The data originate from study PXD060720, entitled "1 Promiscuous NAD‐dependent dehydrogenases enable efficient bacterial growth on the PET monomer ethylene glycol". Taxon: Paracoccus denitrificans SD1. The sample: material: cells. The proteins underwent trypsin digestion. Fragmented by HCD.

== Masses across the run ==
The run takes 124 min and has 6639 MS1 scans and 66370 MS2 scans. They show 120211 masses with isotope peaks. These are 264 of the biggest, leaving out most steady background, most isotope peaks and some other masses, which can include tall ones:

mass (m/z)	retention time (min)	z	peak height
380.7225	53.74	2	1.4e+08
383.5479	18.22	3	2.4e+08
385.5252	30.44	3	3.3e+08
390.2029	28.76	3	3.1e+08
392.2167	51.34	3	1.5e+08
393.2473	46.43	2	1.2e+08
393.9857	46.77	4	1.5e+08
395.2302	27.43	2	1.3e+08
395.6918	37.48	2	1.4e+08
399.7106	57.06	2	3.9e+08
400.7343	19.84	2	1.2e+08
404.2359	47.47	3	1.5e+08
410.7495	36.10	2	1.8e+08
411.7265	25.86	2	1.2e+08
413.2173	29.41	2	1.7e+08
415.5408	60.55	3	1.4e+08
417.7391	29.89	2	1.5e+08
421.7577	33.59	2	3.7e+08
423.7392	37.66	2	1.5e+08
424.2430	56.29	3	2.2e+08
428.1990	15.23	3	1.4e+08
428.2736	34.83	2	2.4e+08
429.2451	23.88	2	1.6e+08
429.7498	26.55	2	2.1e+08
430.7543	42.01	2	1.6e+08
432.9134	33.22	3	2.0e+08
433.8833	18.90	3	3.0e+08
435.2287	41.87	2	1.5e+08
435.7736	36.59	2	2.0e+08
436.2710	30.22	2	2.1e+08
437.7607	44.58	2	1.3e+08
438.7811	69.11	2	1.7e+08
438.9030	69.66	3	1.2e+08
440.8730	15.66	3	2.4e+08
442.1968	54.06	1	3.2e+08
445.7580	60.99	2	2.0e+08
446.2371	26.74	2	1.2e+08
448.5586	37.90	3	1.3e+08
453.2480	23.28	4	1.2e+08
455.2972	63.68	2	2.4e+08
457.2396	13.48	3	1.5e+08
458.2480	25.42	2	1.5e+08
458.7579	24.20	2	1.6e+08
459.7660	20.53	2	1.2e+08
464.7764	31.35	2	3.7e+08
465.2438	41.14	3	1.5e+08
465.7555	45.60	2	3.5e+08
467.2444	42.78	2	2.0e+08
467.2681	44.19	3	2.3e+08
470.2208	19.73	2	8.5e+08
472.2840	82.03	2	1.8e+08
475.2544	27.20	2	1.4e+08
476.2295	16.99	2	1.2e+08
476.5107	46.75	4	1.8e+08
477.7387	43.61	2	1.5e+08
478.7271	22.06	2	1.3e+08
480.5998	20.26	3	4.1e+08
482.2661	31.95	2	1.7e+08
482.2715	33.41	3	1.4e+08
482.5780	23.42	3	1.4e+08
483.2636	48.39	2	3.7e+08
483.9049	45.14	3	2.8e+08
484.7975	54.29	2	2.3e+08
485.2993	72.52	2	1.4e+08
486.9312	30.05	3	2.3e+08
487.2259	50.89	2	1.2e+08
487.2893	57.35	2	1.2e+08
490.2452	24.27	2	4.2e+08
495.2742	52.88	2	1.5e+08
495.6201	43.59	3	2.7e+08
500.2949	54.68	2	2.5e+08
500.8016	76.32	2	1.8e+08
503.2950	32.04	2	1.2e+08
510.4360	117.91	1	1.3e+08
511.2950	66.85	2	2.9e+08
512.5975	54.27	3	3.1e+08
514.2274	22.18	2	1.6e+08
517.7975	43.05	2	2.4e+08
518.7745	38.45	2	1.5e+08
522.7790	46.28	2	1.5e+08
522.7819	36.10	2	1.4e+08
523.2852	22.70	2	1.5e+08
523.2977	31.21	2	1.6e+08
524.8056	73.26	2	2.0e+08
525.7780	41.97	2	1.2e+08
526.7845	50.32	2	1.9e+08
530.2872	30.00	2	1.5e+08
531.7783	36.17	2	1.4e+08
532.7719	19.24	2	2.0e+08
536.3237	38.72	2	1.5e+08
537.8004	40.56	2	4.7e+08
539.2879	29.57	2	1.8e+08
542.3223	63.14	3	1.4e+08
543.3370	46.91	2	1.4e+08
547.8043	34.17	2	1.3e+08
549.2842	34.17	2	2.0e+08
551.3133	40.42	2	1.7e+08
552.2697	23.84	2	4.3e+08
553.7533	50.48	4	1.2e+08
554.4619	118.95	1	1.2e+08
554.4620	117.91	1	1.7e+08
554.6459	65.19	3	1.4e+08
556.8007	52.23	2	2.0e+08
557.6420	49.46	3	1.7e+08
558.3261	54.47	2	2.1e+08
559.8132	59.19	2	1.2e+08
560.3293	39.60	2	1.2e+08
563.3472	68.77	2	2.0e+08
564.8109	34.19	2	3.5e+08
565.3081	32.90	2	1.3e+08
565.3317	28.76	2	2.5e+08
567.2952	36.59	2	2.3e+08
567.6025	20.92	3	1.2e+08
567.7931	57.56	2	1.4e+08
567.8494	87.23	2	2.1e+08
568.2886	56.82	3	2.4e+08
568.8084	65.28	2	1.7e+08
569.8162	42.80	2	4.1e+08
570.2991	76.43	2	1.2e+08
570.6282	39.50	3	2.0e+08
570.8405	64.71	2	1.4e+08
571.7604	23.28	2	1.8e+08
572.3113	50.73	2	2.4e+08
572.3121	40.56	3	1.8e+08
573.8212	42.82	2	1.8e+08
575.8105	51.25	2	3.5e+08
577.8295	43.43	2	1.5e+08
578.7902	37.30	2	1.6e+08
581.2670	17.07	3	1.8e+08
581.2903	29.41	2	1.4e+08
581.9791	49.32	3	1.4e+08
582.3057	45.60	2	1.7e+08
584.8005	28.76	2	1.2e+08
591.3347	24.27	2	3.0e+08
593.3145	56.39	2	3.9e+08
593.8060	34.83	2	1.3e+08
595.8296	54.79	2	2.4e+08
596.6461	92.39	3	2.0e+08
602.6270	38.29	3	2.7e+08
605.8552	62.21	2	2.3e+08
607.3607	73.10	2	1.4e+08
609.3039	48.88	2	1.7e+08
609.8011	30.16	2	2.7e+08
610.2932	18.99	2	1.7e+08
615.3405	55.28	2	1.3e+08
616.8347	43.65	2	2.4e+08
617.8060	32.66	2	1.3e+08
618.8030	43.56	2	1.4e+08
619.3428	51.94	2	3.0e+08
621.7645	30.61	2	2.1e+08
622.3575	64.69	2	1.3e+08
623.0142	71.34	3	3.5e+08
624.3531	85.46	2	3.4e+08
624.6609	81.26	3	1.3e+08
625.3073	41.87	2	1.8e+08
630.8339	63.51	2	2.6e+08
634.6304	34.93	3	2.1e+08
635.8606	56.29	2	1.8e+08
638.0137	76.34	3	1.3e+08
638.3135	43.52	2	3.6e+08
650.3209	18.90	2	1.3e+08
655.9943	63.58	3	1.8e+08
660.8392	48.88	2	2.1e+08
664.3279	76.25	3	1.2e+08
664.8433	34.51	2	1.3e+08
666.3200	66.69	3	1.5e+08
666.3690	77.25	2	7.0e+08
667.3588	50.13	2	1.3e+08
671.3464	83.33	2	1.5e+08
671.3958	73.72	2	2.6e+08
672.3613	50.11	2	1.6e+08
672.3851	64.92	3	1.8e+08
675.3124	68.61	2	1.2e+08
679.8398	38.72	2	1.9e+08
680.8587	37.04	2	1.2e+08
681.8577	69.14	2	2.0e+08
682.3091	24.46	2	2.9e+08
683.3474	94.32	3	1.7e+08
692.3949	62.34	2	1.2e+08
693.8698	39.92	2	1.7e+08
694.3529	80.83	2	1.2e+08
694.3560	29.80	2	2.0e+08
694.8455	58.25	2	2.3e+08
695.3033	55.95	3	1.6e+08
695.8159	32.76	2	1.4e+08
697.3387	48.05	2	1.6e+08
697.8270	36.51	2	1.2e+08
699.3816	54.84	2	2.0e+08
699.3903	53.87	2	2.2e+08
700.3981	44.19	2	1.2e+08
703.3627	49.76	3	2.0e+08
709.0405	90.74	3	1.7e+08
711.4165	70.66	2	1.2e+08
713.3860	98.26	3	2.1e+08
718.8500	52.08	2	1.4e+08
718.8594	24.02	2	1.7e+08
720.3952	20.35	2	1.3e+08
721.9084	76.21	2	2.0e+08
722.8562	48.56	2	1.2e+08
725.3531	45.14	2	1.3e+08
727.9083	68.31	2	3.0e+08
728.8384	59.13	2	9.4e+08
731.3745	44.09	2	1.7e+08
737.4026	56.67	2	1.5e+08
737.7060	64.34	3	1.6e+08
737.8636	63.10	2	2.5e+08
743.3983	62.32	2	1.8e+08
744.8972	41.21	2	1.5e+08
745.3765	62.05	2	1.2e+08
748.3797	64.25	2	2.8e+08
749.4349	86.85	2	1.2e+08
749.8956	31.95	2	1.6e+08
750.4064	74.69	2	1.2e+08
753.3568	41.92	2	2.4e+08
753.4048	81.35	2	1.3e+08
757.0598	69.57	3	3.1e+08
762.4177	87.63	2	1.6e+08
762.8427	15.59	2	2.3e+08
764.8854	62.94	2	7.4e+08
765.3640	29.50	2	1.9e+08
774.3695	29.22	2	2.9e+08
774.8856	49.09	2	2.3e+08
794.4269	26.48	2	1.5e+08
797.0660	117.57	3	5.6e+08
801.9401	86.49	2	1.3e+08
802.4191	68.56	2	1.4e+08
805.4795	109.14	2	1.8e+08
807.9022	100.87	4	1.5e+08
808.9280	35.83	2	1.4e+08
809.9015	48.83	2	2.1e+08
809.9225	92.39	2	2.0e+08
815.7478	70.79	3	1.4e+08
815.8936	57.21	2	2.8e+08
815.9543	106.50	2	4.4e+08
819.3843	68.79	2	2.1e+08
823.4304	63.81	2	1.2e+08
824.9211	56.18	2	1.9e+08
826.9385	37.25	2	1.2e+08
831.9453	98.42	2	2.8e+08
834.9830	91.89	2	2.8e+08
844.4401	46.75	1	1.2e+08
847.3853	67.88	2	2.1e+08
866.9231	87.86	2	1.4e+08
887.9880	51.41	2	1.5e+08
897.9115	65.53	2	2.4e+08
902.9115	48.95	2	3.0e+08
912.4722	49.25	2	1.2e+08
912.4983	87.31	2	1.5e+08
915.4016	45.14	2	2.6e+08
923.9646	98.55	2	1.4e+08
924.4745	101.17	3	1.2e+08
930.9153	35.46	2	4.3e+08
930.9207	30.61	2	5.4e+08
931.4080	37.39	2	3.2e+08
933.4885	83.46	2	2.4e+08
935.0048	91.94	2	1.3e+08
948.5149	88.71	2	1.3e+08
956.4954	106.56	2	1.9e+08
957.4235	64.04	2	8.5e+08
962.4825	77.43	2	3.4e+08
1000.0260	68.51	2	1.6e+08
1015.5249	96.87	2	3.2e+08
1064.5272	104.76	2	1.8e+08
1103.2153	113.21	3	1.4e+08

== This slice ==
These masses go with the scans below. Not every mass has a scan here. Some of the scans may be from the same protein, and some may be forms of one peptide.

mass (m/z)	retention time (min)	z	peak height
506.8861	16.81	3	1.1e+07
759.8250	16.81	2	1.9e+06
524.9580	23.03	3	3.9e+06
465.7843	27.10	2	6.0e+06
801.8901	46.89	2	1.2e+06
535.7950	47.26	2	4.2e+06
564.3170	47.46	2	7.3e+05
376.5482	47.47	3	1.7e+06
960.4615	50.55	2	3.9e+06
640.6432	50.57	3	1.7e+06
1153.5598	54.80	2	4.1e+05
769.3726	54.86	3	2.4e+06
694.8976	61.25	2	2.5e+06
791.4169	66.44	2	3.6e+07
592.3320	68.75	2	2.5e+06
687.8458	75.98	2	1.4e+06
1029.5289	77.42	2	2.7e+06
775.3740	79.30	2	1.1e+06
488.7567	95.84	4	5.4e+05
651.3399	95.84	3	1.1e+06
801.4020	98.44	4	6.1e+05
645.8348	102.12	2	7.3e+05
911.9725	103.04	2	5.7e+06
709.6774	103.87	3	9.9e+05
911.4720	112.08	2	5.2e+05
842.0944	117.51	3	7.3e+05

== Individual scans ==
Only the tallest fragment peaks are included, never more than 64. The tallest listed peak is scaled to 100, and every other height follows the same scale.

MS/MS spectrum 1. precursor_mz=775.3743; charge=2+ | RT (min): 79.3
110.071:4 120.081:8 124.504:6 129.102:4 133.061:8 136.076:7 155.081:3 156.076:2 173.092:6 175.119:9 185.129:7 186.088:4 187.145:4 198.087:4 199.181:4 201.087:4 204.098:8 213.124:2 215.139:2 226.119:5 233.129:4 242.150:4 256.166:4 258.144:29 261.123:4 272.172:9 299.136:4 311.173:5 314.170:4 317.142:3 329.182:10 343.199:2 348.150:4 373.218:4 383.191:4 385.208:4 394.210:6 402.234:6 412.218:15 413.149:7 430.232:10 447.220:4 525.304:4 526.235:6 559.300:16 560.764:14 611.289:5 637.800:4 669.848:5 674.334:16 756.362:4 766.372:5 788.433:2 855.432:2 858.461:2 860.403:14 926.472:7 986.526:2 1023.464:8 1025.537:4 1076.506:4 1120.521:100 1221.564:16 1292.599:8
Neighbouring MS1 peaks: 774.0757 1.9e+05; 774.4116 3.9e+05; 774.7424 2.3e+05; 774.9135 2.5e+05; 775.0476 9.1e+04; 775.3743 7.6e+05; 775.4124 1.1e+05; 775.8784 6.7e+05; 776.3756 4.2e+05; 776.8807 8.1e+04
Putative peptide: SGLATPYWDWTPR
Probability correct: 0.99
Fragment matches: y8 (1120.521); b3 (258.144); y4 (559.300); y9 (1221.564); b5-H2O (412.218); y8^2+ (560.764); y6 (860.403); b4 (329.182); b5 (430.232); y2 (272.172); y1 (175.119); y7 (1023.464); y10 (1292.599); Y immonium (136.076); internal LA (185.129); internal AT (173.092); a5 (402.234); y9^2+ (611.289); b4-H2O (311.173); parent-H2O^2+ (766.372); y3 (373.218); internal PY (261.123); internal PY-CO (233.129); internal GLA (242.150); y10-H2O^2+ (637.800); internal AT-H2O (155.081); internal GLAT (343.199)

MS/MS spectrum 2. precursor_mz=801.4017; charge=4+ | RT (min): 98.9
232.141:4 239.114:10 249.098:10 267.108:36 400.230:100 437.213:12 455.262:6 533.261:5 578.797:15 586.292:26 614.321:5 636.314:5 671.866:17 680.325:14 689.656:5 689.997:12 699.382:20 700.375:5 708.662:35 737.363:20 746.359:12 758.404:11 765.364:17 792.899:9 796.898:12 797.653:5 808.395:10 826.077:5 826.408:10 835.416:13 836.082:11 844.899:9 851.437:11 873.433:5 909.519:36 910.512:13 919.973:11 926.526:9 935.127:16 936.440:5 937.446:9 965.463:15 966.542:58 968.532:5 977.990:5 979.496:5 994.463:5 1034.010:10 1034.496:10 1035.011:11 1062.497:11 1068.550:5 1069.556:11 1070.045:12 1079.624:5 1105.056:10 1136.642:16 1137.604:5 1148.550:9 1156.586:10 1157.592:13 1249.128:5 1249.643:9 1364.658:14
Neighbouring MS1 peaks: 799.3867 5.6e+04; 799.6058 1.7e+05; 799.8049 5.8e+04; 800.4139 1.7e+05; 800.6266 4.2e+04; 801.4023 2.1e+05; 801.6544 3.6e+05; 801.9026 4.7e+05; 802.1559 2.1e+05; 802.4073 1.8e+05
Putative peptide: HEGLAQATWAALDHWGAGGHGIGPLIADPAGR
Probability correct: 0.99
Fragment matches: y4 (400.230); y10 (966.542); b2 (267.108); y9 (909.519); b21^3+ (708.662); y6 (586.292); y7 (699.382); b23^3+ (765.364); b28^3+ (935.127); y12 (1136.642); b19^2+ (965.463); b13 (1364.658); b25^3+ (835.416); b4 (437.213); parent-H2O^4+ (796.898); b22^3+ (746.359); b20^3+ 13C (689.997); y18^2+ (851.437); y19^2+ (919.973); y22^2+ (1069.556); b21^2+ (1062.497); y17^2+ (758.404); b8 (808.395); y21^2+ (1034.010); y23^2+ (1105.056); a2 (239.114); b2-H2O (249.098); b12 (1249.643); y9^2+ (455.262); b9 (994.463); y30^3+ (979.496); b6 (636.314); b20^3+ (689.656); b10^2+ (533.261); y11 (1079.624); y2 (232.141)

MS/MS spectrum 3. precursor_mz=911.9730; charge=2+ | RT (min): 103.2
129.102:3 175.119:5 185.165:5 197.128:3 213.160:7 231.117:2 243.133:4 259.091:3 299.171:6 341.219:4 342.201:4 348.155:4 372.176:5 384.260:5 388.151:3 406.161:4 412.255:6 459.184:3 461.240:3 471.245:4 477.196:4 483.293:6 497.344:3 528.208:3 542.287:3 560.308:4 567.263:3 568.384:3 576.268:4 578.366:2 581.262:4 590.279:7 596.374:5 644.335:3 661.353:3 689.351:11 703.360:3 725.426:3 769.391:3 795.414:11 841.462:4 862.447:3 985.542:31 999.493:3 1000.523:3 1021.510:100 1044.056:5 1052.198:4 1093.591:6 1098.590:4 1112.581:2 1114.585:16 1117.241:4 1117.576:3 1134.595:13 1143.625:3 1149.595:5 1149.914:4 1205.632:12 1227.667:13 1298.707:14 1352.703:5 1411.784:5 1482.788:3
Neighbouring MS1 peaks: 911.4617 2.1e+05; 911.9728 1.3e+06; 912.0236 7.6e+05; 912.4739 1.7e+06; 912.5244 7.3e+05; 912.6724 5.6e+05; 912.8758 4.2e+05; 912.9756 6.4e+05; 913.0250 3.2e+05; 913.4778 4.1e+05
Putative peptide: VLEEFAIPEPFSAAFR
Probability correct: 0.99
Fragment matches: y9 (1021.510); y10 (1134.595); y11 (1205.632); b6 (689.351); y7 (795.414); b2 (213.160); a2 (185.165); y1 (175.119); y12 (1352.703); internal LEE (372.176); b3 (342.201); internal EEF (406.161); internal EFA (348.155); internal LE (243.133); b4 (471.245); internal EEFA (477.196); y10-NH3 (1117.576); internal EEF-H2O (388.151); internal EE (259.091); a6 (661.353); internal EFAI (461.240); y15^2+ (862.447)

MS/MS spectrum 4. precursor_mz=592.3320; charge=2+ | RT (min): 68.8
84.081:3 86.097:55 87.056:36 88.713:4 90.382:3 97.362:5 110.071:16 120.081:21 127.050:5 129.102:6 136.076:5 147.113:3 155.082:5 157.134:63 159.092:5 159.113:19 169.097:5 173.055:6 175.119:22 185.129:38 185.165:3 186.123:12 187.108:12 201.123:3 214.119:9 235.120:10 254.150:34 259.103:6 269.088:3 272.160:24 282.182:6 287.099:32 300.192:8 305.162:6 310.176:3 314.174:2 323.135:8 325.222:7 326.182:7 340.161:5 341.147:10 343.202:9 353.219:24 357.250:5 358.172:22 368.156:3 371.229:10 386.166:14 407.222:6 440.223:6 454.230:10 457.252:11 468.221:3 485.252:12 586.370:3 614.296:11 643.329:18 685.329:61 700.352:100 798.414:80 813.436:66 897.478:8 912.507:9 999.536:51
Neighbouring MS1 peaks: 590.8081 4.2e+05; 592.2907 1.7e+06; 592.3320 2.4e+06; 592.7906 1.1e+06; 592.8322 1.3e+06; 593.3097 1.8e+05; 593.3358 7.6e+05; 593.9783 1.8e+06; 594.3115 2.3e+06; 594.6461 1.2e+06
Putative peptide: AISVLGWNPAR
Probability correct: 0.99
Fragment matches: y6 (700.352); y7 (813.436); a2 (157.134); L/I immonium (86.097); y9 (999.536); b2 (185.129); N immonium (87.056); b3-H2O (254.150); b4-H2O (353.219); b3 (272.160); y1 (175.119); internal SV-CO (159.113); y5 (643.329); internal SV (187.108); y4 (457.252); b4 (371.229); y8 (912.507); internal ISV (300.192); y3-NH3 (326.182); y7^2+ (407.222); y4-NH3 (440.223); internal ISV-H2O (282.182); internal PA (169.097); W immonium (159.092); internal IS (201.123)
Apparently also in the isolation window: GDNVIAEYFR, charge 2, m/z 592.29; its peaks: b2 (173.055); b3 (287.099); b4 (386.166); y3 (485.252); y4 (614.296); y5 (685.329); y6 (798.414); y7 (897.478)

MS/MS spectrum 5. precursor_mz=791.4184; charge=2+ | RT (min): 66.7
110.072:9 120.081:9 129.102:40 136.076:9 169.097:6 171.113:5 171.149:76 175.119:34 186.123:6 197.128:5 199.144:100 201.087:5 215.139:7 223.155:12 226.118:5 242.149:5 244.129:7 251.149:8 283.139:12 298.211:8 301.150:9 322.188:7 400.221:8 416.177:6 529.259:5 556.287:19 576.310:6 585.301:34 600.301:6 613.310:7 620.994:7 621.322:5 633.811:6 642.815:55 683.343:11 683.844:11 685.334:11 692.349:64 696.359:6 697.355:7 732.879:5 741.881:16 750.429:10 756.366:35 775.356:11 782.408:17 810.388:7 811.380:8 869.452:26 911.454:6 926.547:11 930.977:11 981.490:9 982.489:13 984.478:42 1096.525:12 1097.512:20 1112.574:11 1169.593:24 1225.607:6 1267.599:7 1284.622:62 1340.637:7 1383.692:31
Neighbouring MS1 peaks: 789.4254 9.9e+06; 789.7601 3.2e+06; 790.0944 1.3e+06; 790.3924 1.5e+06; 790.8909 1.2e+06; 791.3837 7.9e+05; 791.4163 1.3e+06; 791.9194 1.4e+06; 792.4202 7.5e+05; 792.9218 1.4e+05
Putative peptide: none found

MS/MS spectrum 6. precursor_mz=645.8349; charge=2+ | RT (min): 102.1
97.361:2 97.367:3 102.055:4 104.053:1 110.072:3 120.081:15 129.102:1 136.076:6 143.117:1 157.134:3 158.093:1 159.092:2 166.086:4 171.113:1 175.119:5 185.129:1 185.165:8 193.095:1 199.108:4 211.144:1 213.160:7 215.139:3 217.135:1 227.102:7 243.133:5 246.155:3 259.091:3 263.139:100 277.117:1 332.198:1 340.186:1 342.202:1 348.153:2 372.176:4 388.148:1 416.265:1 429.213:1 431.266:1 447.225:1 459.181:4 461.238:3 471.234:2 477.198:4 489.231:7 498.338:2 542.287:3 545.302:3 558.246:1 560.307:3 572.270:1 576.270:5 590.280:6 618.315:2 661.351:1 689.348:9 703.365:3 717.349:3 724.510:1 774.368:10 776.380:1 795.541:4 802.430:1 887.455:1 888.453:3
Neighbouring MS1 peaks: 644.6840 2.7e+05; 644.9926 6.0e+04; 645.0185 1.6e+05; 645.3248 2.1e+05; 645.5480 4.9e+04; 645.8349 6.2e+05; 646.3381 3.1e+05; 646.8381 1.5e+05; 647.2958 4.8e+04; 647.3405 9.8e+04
Relative to scan 3, this peptide measures about 532.28 Da lighter. The peaks in common include scan 3's b2, b3 and b6. Moved by the same mass: scan 3's y7 to 263.139 (y2 here), y9 to 489.231 (y4 here).
Putative peptide: VLEEFAIPEPF
Probability correct: 0.99
Fragment matches: y2 (263.139); F immonium (120.081); b6 (689.348); a2 (185.165); y4 (489.231); internal PE (227.102); b2 (213.160); internal LE (243.133); internal EEFA (477.198); internal LEE (372.176); internal PE-CO (199.108); E immonium (102.055); y1 (166.086); internal EFAI (461.238); internal AI-CO (157.134); internal LE-CO (215.139); internal EE (259.091); internal EFA (348.153); b5 (618.315); internal FAI (332.198); b3 (342.202); internal IP (211.144); b7 (802.430); internal EF (277.117); a6 (661.351); internal IPE (340.186); internal AI (185.129)

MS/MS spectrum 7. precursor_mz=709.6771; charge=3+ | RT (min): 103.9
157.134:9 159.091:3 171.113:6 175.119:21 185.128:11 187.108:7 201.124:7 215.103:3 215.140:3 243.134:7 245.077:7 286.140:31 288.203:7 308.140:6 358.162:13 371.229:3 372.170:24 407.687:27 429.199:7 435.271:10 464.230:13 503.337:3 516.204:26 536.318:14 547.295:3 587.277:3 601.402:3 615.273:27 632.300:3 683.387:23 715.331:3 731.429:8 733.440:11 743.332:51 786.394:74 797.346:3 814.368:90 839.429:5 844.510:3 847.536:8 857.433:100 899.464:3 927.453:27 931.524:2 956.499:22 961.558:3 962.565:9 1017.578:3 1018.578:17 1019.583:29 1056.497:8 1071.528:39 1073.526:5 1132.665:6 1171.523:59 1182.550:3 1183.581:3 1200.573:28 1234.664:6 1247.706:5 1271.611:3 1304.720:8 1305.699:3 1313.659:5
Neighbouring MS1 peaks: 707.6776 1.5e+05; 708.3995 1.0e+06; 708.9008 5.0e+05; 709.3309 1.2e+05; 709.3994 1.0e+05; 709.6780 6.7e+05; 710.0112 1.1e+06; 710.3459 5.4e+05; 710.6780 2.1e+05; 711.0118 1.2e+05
Putative peptide: RDDEVQALEDVACFTFIR
Probability correct: 0.90
Fragment matches: y7 (857.433); b7 (814.368); y6 (786.394); b10 (1171.523); b6 (743.332); y9 (1071.528); internal DVA (286.140); y10 (1200.573); b7^2+ (407.687); b5 (615.273); b8 (927.453); b4 (516.204); b6^2+ (372.170); y5 (683.387); y8 (956.499); y1 (175.119); y4 (536.318); internal LED (358.162); b8^2+ (464.230); internal AL (185.128); y3 (435.271); internal AL-CO (157.134); b9 (1056.497); internal DV-CO (187.108); internal DE (245.077); internal ALED (429.199); y2 (288.203); internal LE (243.134); internal VA (171.113); b5^2+ (308.140); y11 (1313.659); y7-H2O (839.429); y10-H2O (1182.550); a8 (899.464); internal DV (215.103); b7-NH3 (797.346); a5 (587.277); internal LE-CO (215.140)

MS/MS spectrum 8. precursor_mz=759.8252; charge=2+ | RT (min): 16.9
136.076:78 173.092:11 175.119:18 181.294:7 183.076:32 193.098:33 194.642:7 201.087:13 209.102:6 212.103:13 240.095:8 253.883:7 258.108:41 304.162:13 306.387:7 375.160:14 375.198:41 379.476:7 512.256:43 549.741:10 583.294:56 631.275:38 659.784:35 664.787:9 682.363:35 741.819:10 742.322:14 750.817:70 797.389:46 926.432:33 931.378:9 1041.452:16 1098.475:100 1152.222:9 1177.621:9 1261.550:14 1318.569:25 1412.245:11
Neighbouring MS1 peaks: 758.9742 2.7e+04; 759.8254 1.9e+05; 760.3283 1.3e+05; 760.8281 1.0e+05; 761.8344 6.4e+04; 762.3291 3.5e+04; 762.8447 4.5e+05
Putative peptide: EAGYGDEDVAHAER
Probability correct: 0.99
Fragment matches: y10 (1098.475); Y immonium (136.076); parent-H2O^2+ (750.817); y5 (583.294); y7 (797.389); y4 (512.256); b3 (258.108); y3 (375.198); y11^2+ (631.275); y6 (682.363); y12^2+ (659.784); y8 (926.432); b2-H2O (183.076); y12 (1318.569); y1 (175.119); y9 (1041.452); y11 (1261.550); b2 (201.087); y2 (304.162); a2 (173.092); y10^2+ (549.741); b3-H2O (240.095); internal AH (209.102)

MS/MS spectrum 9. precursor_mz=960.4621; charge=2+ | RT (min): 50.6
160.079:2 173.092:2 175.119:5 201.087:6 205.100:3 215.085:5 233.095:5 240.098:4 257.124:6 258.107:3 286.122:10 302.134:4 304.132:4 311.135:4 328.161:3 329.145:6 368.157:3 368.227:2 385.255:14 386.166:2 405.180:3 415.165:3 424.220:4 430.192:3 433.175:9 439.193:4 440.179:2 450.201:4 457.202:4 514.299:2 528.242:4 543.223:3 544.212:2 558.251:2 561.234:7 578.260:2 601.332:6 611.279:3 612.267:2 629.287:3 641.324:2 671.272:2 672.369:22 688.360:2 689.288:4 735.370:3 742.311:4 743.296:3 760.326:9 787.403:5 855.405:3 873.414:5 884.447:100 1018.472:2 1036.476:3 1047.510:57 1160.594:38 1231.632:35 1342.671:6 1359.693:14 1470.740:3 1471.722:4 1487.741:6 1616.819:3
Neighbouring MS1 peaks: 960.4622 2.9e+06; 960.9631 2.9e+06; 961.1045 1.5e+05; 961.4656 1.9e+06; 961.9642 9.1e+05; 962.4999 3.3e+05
Putative peptide: MTAEQQALYPDASEPLR
Probability correct: 0.99
Fragment matches: y8 (884.447); y9 (1047.510); y10 (1160.594); y11 (1231.632); y6 (672.369); y12 (1359.693); y3 (385.255); b3-H2O (286.122); b4 (433.175); b7 (760.326); b5 (561.234); internal AEQ (329.145); internal AE (201.087); y12-NH3 (1342.671); internal QQ (257.124); y5 (601.332); y13 (1487.741); b8 (873.414); b2 (233.095); y7 (787.403); b2-H2O (215.085); y1 (175.119); b6 (689.288); internal AEQ-H2O (311.135); b3 (304.132); internal TAE (302.134); b7-H2O (742.311); internal EQ-H2O (240.098); internal AEQQ (457.202); a2 (205.100); b8-H2O (855.405); internal EQ (258.107); a4 (405.180); internal TAEQ (430.192); internal EQQ-H2O (368.157); b4-H2O (415.165); b5-H2O (543.223); internal QQA (328.161); y13-H2O^2+ (735.370); b7-NH3 (743.296); b9 (1036.476); internal EQQ (386.166); y4 (514.299); internal TA (173.092); b9-H2O (1018.472); y3-NH3 (368.227); b5-NH3 (544.212)

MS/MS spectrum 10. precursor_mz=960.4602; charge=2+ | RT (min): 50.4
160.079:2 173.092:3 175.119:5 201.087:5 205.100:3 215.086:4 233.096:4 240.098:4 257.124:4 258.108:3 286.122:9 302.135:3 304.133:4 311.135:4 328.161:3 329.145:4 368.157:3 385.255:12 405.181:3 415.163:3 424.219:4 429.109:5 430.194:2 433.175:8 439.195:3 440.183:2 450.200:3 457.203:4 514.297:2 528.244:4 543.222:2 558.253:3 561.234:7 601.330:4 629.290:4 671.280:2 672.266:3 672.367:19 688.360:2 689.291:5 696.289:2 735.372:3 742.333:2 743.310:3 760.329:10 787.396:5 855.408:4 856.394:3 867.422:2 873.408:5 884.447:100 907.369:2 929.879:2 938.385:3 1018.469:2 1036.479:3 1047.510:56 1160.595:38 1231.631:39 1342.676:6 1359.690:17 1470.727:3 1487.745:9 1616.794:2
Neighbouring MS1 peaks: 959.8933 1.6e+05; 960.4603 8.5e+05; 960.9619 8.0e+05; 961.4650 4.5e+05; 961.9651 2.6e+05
Same precursor as scan 9 and at about the same time. Shared peaks include that scan's y6, y7, y8, y9, y10, y11, y12 and y13.
Putative peptide: MTAEQQALYPDASEPLR
Probability correct: 0.99
Fragment matches: y8 (884.447); y9 (1047.510); y11 (1231.631); y10 (1160.595); y6 (672.367); y12 (1359.690); y3 (385.255); b7 (760.329); b3-H2O (286.122); y13 (1487.745); b4 (433.175); b5 (561.234); y1 (175.119); b8 (873.408); b6 (689.291); internal AE (201.087); y7 (787.396); internal AEQ (329.145); internal QQ (257.124); internal AEQQ (457.203); internal AEQ-H2O (311.135); b3 (304.133); b8-H2O (855.408); y5 (601.330); internal EQ-H2O (240.098); b2 (233.096); b2-H2O (215.086); internal TAE (302.135); y13-NH3 (1470.727); y13-H2O^2+ (735.372); b7-NH3 (743.310); b9 (1036.479); a2 (205.100); b4-H2O (415.163); internal TA (173.092); a4 (405.181); internal EQ (258.108); b6-NH3 (672.266); b8-NH3 (856.394); internal QQA (328.161); internal TAEQ (430.194); y4 (514.297); b5-H2O (543.222); y8-NH3 (867.422); y14 (1616.794); b6-H2O (671.280); b9-H2O (1018.469)

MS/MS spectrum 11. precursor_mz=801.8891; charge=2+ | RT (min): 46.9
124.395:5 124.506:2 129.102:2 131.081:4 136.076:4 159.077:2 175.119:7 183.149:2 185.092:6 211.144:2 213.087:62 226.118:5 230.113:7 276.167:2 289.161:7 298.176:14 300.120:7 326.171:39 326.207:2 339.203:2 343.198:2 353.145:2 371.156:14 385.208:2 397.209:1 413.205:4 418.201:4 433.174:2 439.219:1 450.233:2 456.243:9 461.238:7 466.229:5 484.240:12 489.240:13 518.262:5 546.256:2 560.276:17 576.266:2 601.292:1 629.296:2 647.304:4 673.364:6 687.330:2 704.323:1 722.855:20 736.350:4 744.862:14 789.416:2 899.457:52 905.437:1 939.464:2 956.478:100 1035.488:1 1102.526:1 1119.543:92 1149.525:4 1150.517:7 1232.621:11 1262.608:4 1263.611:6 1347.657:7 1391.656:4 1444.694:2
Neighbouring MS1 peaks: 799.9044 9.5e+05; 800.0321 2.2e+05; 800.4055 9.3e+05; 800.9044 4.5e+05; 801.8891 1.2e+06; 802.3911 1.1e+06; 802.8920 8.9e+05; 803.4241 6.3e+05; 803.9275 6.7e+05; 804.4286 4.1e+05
Putative peptide: ASPDIYGPELAAENR
Probability correct: 0.99
Fragment matches: y9 (956.478); y10 (1119.543); internal PD (213.087); y8 (899.457); internal PDI (326.171); y13^2+ (722.855); y5 (560.276); b4 (371.156); y4 (489.240); b5 (484.240); y11 (1232.621); a5 (456.243); y2 (289.161); internal SPD (300.120); y1 (175.119); y12 (1347.657); internal SP (185.092); y6 (673.364); b5-H2O (466.229); Y immonium (136.076); internal SPDI (413.205); b6 (647.304); y3 (418.201); a2 (131.081); b6-H2O (629.296); b2 (159.077); y8^2+ (450.233); y13 (1444.694); internal ELAA (385.208); internal PDIYG (546.256); b4-H2O (353.145); b7 (704.323); y10-NH3 (1102.526); internal GPEL (397.209)

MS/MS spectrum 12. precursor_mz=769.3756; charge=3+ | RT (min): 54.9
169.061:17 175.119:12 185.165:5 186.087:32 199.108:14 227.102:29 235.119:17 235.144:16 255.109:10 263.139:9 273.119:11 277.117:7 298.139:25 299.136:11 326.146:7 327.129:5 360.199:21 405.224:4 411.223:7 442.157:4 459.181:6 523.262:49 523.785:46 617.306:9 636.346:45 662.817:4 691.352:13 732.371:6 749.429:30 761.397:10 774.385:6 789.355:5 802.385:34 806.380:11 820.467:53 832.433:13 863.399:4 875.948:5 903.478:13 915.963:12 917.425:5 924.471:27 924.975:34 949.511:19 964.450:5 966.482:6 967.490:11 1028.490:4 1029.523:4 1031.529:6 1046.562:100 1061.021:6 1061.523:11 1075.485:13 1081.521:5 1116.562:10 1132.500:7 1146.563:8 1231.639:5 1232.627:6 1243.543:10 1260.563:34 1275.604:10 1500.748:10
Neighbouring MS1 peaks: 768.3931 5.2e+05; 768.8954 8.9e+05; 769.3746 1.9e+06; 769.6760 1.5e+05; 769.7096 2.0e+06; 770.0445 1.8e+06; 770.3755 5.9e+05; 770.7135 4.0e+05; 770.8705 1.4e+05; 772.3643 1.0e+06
Putative peptide: ANSADPHLGPDGQPEALLYGQR
Probability correct: 0.99
Fragment matches: y9 (1046.562); y7 (820.467); y4 (523.262); y9^2+ (523.785); y5 (636.346); y17^2+ 13C (924.975); b13 (1260.563); b2 (186.087); y6 (749.429); internal PE (227.102); y17^2+ (924.471); internal PEA (298.139); y3 (360.199); y8 (949.511); b2-NH3 (169.061); internal PH (235.119); internal PE-CO (199.108); b11 (1075.485); y17-NH3^2+ (915.963); y1 (175.119); y20^2+ 13C (1061.523); b8 (806.380); b3 (273.119); y14 (1500.748); b3-H2O (255.109); b13-NH3 (1243.543); internal PHLGPD (617.306); internal PEAL (411.223); b12 (1132.500); b4-H2O (326.146); y20^2+ (1061.021); b5 (459.181); b4-NH3 (327.129); y11 (1231.639); y16^2+ (875.948); b8-NH3 (789.355); b5-NH3 (442.157); b9 (863.399); internal PHLG (405.224)

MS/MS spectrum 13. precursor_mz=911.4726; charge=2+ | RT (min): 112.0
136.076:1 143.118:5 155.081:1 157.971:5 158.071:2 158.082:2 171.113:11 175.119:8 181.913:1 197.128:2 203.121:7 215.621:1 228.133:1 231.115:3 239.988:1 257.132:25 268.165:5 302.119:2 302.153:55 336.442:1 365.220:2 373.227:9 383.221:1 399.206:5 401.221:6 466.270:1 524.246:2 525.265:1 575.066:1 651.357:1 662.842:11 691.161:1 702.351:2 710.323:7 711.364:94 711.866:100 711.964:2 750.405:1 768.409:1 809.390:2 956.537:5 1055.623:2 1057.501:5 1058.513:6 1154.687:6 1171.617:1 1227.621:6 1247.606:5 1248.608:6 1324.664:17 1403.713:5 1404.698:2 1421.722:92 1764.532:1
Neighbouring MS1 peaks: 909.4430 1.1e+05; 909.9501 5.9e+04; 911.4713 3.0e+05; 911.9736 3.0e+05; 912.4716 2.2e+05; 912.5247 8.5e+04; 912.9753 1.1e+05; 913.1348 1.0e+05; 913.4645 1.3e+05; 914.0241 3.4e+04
Putative peptide: GLMVPPGLTFVWFSDR
Probability correct: 0.99
Fragment matches: y12^2+ 13C (711.866); y12^2+ (711.364); y12 (1421.722); b3 (302.153); y11 (1324.664); b2 (171.113); y11^2+ (662.842); a4 (373.227); y1 (175.119); internal MV-CO (203.121); y5 (710.323); y10 (1227.621); b4 (401.221); y8 13C (1058.513); a2 (143.118); y8 (1057.501); y12-H2O (1403.713); internal PGL (268.165); internal MV (231.115); y12-NH3 (1404.698); internal VP (197.128); y4 (524.246); y6 (809.390); y12-H2O^2+ (702.351); internal PPGL (365.220); internal PG (155.081)

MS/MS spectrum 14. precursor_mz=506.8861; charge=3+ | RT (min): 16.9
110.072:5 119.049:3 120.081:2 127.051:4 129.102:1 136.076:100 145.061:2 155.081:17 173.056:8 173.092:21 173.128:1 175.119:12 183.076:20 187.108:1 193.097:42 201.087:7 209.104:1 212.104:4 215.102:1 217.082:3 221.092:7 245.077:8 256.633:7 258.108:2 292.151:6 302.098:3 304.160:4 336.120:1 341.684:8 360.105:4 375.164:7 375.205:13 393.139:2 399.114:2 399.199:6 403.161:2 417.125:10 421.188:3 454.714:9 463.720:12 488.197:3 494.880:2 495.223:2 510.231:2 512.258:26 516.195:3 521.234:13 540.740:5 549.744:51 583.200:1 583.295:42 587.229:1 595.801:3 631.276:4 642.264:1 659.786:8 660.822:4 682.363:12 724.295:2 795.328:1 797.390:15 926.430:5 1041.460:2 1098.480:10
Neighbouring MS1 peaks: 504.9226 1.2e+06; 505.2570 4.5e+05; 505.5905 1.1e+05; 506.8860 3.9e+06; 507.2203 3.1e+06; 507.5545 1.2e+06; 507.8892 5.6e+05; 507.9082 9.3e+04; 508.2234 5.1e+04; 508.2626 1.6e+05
Same neutral mass as scan 8, at another charge and at about the same time. Recurring here: that scan's y6, y7, y8, y9, y10, y10^2+, y11^2+ and y12^2+.
Putative peptide: EAGYGDEDVAHAER
Probability correct: 0.99
Fragment matches: Y immonium (136.076); y10^2+ (549.744); y5 (583.295); internal GY-CO (193.097); y4 (512.258); a2 (173.092); b2-H2O (183.076); y7 (797.390); y9^2+ (521.234); y6 (682.363); y8^2+ (463.720); y1 (175.119); y10 (1098.480); internal GDED (417.125); y8-H2O^2+ (454.714); internal GD (173.056); internal DE (245.077); y6^2+ (341.684); y12^2+ (659.786); b2 (201.087); internal GY (221.092); y4^2+ (256.633); y7^2+ (399.199); y5^2+ (292.151); y10-H2O^2+ (540.740); H immonium (110.072); y8 (926.430); y11^2+ (631.276); internal DED (360.105); y2 (304.160); y11^3+ (421.188); internal GDE (302.098); internal DE-CO (217.082); b3 (258.108); y9 (1041.460); b4-H2O (403.161); internal GD-CO (145.061); internal GYGD (393.139); internal AH (209.104); internal DV-CO (187.108); internal DV (215.102); internal YGD (336.120)

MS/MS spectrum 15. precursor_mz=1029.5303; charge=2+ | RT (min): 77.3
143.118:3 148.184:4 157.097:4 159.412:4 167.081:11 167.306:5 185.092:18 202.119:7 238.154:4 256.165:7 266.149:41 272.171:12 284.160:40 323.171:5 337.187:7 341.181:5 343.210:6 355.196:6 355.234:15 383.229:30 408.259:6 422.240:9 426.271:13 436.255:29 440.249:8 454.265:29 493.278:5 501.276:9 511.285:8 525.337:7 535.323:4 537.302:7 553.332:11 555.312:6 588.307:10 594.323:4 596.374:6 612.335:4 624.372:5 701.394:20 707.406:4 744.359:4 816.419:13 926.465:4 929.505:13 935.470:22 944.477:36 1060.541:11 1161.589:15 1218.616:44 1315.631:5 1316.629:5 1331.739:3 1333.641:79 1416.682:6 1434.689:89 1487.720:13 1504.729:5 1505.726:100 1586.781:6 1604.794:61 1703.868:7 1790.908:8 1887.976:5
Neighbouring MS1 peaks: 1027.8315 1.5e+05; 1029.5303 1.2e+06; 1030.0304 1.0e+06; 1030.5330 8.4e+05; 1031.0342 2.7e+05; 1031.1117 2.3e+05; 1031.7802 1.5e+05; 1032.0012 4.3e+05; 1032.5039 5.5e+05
Putative peptide: not identified

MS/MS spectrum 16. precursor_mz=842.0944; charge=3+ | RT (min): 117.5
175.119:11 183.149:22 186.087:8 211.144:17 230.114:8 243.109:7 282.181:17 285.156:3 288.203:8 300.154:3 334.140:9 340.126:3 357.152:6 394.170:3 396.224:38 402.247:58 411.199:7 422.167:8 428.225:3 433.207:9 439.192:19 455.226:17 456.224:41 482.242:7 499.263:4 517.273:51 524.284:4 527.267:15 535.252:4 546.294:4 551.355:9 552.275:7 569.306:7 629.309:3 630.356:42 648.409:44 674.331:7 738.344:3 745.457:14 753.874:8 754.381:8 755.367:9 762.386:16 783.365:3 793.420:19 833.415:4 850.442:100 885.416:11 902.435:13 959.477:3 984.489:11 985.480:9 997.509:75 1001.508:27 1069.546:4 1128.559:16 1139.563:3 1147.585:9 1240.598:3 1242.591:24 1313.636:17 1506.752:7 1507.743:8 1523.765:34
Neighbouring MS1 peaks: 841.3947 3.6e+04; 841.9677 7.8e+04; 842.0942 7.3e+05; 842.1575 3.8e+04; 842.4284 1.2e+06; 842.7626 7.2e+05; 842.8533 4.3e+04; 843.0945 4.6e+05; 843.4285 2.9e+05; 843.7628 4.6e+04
Putative peptide: unassigned

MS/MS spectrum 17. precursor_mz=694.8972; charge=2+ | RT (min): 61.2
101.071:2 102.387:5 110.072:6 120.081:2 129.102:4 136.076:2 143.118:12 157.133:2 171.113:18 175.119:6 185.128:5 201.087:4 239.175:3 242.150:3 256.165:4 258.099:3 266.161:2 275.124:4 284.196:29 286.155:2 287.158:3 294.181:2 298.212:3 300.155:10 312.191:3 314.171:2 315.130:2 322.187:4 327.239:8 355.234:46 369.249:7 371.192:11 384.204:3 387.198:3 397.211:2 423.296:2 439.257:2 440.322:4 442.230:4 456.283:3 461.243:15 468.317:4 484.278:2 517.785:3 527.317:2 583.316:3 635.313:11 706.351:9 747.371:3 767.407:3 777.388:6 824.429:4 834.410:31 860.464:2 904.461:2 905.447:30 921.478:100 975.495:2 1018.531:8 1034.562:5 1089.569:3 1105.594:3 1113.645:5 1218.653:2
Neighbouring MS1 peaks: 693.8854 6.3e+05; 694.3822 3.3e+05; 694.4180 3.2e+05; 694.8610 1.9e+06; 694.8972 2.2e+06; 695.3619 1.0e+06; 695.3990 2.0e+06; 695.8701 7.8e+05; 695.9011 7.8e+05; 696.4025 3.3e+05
Putative peptide: AVLAIPGPSPVPDR
Probability correct: 0.99
Fragment matches: y9 (921.478); b4 (355.234); b3 (284.196); b2 (171.113); y9^2+ (461.243); a2 (143.118); a4 (327.239); y1 (175.119); internal LA (185.128); y10 (1034.562); b5 (468.317); a5 (440.322); y8 (824.429); y7 (767.407); internal LAI (298.212); y11 (1105.594); y5 (583.316); y7^2+ (384.204); y3 (387.198); y10^2+ (517.785); internal LA-CO (157.133); internal PVP (294.181)
Apparently also in the isolation window: GIEALAGAAPSEFR, charge 2, m/z 694.86; its peaks: b3 (300.155); y2 (322.187); b4 (371.192); b5 (484.278); y5 (635.313); y6 (706.351); y7 (777.388); y8 (834.410); y9 (905.447); y10 (1018.531); y11 (1089.569)

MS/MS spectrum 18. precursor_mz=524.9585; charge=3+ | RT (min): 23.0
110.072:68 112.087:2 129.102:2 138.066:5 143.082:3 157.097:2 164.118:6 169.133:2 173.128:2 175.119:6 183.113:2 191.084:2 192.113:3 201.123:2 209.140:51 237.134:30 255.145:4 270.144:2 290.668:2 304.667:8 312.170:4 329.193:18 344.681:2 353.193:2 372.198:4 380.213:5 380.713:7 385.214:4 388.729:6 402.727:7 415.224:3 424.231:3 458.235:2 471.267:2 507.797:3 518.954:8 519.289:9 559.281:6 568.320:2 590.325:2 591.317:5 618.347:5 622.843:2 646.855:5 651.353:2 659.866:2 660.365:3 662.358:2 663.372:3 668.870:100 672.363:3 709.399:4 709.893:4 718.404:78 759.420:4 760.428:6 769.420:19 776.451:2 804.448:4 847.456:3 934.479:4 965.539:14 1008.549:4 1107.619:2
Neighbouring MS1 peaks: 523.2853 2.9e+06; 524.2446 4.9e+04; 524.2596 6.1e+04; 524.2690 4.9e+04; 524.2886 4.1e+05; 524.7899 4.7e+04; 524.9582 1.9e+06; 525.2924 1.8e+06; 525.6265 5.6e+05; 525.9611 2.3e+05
Putative peptide: HVTNRPVPLTEGPR
Probability correct: 0.99
Fragment matches: y12^2+ (668.870); y13^2+ (718.404); H immonium (110.072); a2 (209.140); b2 (237.134); y7 (769.420); y3 (329.193); y9 (965.539); parent-H2O^3+ 13C (519.289); parent-H2O^3+ (518.954); b5^2+ (304.667); b7^2+ (402.727); y1 (175.119); y5 (559.281); y11^2+ (618.347); y7^2+ (385.214); y3-NH3 (312.170); y13-NH3^2+ (709.893); y13-H2O^2+ (709.399); y2-NH3 (255.145); internal TNR (372.198); b7 (804.448); b9^2+ (507.797); y12-H2O^2+ 13C (660.365); y6 (672.363); internal VT-H2O (183.113); a7 (776.451); y12-H2O^2+ (659.866); b12^2+ (651.353); b6^2+ (353.193); b6-NH3^2+ (344.681); b11^2+ (622.843); R-NH3 immonium (112.087); internal VT-CO (173.128); y4 (458.235); internal VTNR (471.267); internal VT (201.123)

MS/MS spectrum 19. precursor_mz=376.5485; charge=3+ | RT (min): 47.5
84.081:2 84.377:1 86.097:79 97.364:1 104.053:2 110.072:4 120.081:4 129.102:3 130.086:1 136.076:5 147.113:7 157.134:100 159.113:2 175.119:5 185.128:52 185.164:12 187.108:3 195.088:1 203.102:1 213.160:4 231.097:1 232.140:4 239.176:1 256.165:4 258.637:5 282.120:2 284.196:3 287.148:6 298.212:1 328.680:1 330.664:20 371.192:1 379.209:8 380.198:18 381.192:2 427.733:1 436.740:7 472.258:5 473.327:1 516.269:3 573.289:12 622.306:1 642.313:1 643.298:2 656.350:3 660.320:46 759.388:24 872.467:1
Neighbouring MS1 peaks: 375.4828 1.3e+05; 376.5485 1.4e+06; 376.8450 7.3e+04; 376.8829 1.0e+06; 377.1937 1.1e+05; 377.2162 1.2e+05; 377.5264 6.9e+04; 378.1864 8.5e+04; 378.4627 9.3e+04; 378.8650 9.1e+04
Putative peptide: ALALVSGHFGR
Probability correct: 0.99
Fragment matches: a2 (157.134); L/I immonium (86.097); b2 (185.128); y6 (660.320); y7 (759.388); y6^2+ (330.664); y7^2+ (380.198); y5 (573.289); internal LV-CO (185.164); y3 (379.209); y8^2+ (436.740); y5^2+ (287.148); y4^2+ (258.637); y9^2+ (472.258); y1 (175.119); H immonium (110.072); b3 (256.165); F immonium (120.081); internal LV (213.160); y2 (232.140); y4 (516.269); internal VS (187.108); internal ALV (284.196); internal SGH (282.120); internal VS-CO (159.113); y6-NH3 (643.298); y8 (872.467); internal GH (195.088); internal LAL (298.212); y6-H2O (642.313); y8-H2O^2+ (427.733); y7-H2O^2+ (371.192)

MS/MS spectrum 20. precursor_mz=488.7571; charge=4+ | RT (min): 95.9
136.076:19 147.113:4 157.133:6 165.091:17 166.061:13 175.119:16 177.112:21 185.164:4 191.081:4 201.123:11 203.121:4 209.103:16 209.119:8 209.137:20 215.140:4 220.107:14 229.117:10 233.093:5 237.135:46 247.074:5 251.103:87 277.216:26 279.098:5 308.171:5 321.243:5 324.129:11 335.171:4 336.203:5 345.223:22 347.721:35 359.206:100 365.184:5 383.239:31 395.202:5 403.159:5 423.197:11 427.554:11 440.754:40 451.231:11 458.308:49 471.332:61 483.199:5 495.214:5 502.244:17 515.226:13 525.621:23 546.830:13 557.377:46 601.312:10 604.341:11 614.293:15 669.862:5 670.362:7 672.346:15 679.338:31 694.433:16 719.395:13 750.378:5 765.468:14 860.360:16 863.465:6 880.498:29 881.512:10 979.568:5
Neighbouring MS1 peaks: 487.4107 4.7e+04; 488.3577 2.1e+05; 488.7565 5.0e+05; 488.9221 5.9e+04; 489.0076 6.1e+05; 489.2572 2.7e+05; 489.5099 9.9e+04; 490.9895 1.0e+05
Putative peptide: DYVHVMDLVDAHVLGLR
Probability correct: 0.99
Fragment matches: a2 (251.103); y4 (458.308); y5 (557.377); internal VH (237.135); y8^2+ (440.754); y6^2+ (347.721); y7^2+ (383.239); y8 (880.498); y14^3+ (525.621); y3 (345.223); Y immonium (136.076); b7 (860.360); y6 (694.433); y1 (175.119); internal AH (209.103); b5 (614.293); y7 (765.468); b4 (515.226); y13^2+ (719.395); y10^2+ (546.830); internal VDAH (423.197); internal DL-CO (201.123); internal DAH (324.129); y11^2+ (604.341); internal DL (229.117); y12^2+ 13C (670.362); y8-NH3 (863.465); internal MD (247.074); y9 (979.568); y12^2+ (669.862); internal VHV (336.203); internal HVMD (483.199); internal AHV (308.171); b2 (279.098)

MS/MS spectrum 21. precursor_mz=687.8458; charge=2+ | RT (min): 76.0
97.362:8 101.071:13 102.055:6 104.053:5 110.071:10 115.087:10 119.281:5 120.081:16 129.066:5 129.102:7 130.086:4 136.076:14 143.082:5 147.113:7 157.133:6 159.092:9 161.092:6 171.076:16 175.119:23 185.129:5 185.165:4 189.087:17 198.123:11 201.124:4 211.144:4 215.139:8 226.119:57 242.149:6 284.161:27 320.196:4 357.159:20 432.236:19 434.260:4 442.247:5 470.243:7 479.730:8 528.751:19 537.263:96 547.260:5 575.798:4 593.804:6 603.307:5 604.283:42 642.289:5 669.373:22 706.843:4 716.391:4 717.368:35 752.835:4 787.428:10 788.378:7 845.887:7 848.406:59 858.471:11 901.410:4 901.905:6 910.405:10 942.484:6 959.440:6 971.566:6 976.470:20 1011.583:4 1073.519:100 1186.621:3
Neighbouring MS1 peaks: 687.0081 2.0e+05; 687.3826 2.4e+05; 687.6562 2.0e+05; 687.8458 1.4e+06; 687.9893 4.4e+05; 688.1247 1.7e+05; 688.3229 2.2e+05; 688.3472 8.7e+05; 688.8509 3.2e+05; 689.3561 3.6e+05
Putative peptide: STLPQMIGDAWR
Probability correct: 0.99
Fragment matches: y9 (1073.519); y9^2+ (537.263); y7 (848.406); internal PQ (226.119); y5 (604.283); y6 (717.368); b3-H2O (284.161); y1 (175.119); internal PQM (357.159); y8 (976.470); y3 (432.236); y9-NH3^2+ (528.751); b2 (189.087); b2-H2O (171.076); Q immonium (101.071); internal PQ-CO (198.123); W immonium (159.092); y8-H2O^2+ (479.730); internal TL (215.139); internal LPQM (470.243); y8-NH3 (959.440); y10^2+ (593.804); a2 (161.092); M immonium (104.053); internal PQMIGD (642.289); y4 (547.260); internal LP (211.144)

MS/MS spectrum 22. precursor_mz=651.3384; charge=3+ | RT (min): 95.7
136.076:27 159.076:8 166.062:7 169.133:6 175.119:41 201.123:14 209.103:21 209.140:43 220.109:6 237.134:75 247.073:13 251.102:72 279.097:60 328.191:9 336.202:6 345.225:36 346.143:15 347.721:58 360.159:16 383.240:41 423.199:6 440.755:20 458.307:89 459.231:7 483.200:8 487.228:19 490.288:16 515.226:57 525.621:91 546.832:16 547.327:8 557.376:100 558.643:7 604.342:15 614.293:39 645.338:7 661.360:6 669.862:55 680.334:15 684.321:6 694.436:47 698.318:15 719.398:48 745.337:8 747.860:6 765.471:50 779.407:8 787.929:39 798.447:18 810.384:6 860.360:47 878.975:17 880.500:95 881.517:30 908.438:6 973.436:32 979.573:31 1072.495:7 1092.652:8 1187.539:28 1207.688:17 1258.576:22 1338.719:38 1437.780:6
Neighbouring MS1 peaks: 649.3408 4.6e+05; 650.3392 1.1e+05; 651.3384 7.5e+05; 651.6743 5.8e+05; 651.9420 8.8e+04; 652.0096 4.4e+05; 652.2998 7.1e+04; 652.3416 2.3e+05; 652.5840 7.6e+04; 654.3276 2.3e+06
The same neutral mass as scan 20, in a different charge state and at about the same time. The peaks in common include that scan's y8, y8^2+, y9, y10^2+, y11^2+, y12^2+, y13^2+ and y14^3+.
Putative peptide: DYVHVMDLVDAHVLGLR
Probability correct: 0.99
Fragment matches: y5 (557.376); y8 (880.500); y14^3+ (525.621); y4 (458.307); internal VH (237.134); a2 (251.102); b2 (279.097); y6^2+ (347.721); b4 (515.226); y12^2+ (669.862); y7 (765.471); y13^2+ (719.398); y6 (694.436); b7 (860.360); internal VH-CO (209.140); y7^2+ (383.240); y1 (175.119); b5 (614.293); y14^2+ (787.929); y12 (1338.719); y3 (345.225); b8 (973.436); y9 (979.573); b10 (1187.539); Y immonium (136.076); b11 (1258.576); internal AH (209.103); y8^2+ (440.755); b8^2+ (487.228); y11 (1207.688); b3-H2O (360.159); y9^2+ (490.288); y10^2+ (546.832); b12^2+ (698.318); y11^2+ (604.342); internal VMD (346.143); internal MD (247.073); b6 (745.337); y14-NH3^2+ (779.407); y10 (1092.652); internal HVMD (483.200); parent-H2O^3+ (645.338); y15^3+ (558.643); y13 (1437.780); internal VDAH (423.199); b13^2+ (747.860); internal VHV (336.202)

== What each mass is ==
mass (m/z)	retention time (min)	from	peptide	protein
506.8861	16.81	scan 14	EAGYGDEDVAHAER	DUF4202 domain-containing protein (A1B4I0)
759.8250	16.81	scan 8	EAGYGDEDVAHAER	DUF4202 domain-containing protein (A1B4I0)
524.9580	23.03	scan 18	HVTNRPVPLTEGPR	UDP-glucose 4-epimerase (A1B4E3)
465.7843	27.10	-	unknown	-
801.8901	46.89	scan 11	ASPDIYGPELAAENR	Aminotransferase, class V (A1AZZ7)
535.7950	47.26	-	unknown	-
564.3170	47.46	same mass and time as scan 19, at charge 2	ALALVSGHFGR	Aminotransferase, class V (A1AZZ7)
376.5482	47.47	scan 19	ALALVSGHFGR	Aminotransferase, class V (A1AZZ7)
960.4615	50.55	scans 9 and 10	MTAEQQALYPDASEPLR	DUF4202 domain-containing protein (A1B4I0)
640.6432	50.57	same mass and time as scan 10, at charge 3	MTAEQQALYPDASEPLR	DUF4202 domain-containing protein (A1B4I0)
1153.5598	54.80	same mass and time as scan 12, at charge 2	ANSADPHLGPDGQPEALLYGQR	DUF4202 domain-containing protein (A1B4I0)
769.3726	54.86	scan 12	ANSADPHLGPDGQPEALLYGQR	DUF4202 domain-containing protein (A1B4I0)
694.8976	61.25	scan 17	AVLAIPGPSPVPDR	Aminotransferase, class V (A1AZZ7)
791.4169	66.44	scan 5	unknown	-
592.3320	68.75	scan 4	AISVLGWNPAR	UDP-glucose 4-epimerase (A1B4E3)
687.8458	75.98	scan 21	STLPQMIGDAWR	UDP-glucose 4-epimerase (A1B4E3)
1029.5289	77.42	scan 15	unknown	-
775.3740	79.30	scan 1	SGLATPYWDWTPR	Aminotransferase, class V (A1AZZ7)
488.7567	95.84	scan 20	DYVHVMDLVDAHVLGLR	UDP-glucose 4-epimerase (A1B4E3)
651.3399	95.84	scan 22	DYVHVMDLVDAHVLGLR	UDP-glucose 4-epimerase (A1B4E3)
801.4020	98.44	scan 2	HEGLAQATWAALDHWGAGGHGIGPLIADPAGR	Aminotransferase, class V (A1AZZ7)
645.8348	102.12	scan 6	VLEEFAIPEPF	DUF4202 domain-containing protein (A1B4I0)
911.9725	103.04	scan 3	VLEEFAIPEPFSAAFR	DUF4202 domain-containing protein (A1B4I0)
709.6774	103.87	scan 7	RDDEVQALEDVACFTFIR	DUF4202 domain-containing protein (A1B4I0)
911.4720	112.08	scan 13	GLMVPPGLTFVWFSDR	Aminotransferase, class V (A1AZZ7)
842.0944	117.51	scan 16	unknown	-

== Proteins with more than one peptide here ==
- Scans 1, 2, 11, 13, 17 and 19: 6 peptides of Aminotransferase, class V (Pden_0729, A1AZZ7). These scans cover residues 8-21, 29-43, 84-94, 196-211, 218-230 and 272-303 of its 390 residues.
- Scans 3, 6, 7, 8, 9, 10, 12 and 14: 6 peptides of DUF4202 domain-containing protein (Pden_2333, A1B4I0). These scans cover residues 14-52, 98-111, 120-137 and 171-186 of its 187 residues.
- Scans 4, 18, 20, 21 and 22: 4 peptides of UDP-glucose 4-epimerase (Pden_2296, A1B4E3). These scans cover residues 223-239, 273-286 and 301-323 of its 332 residues.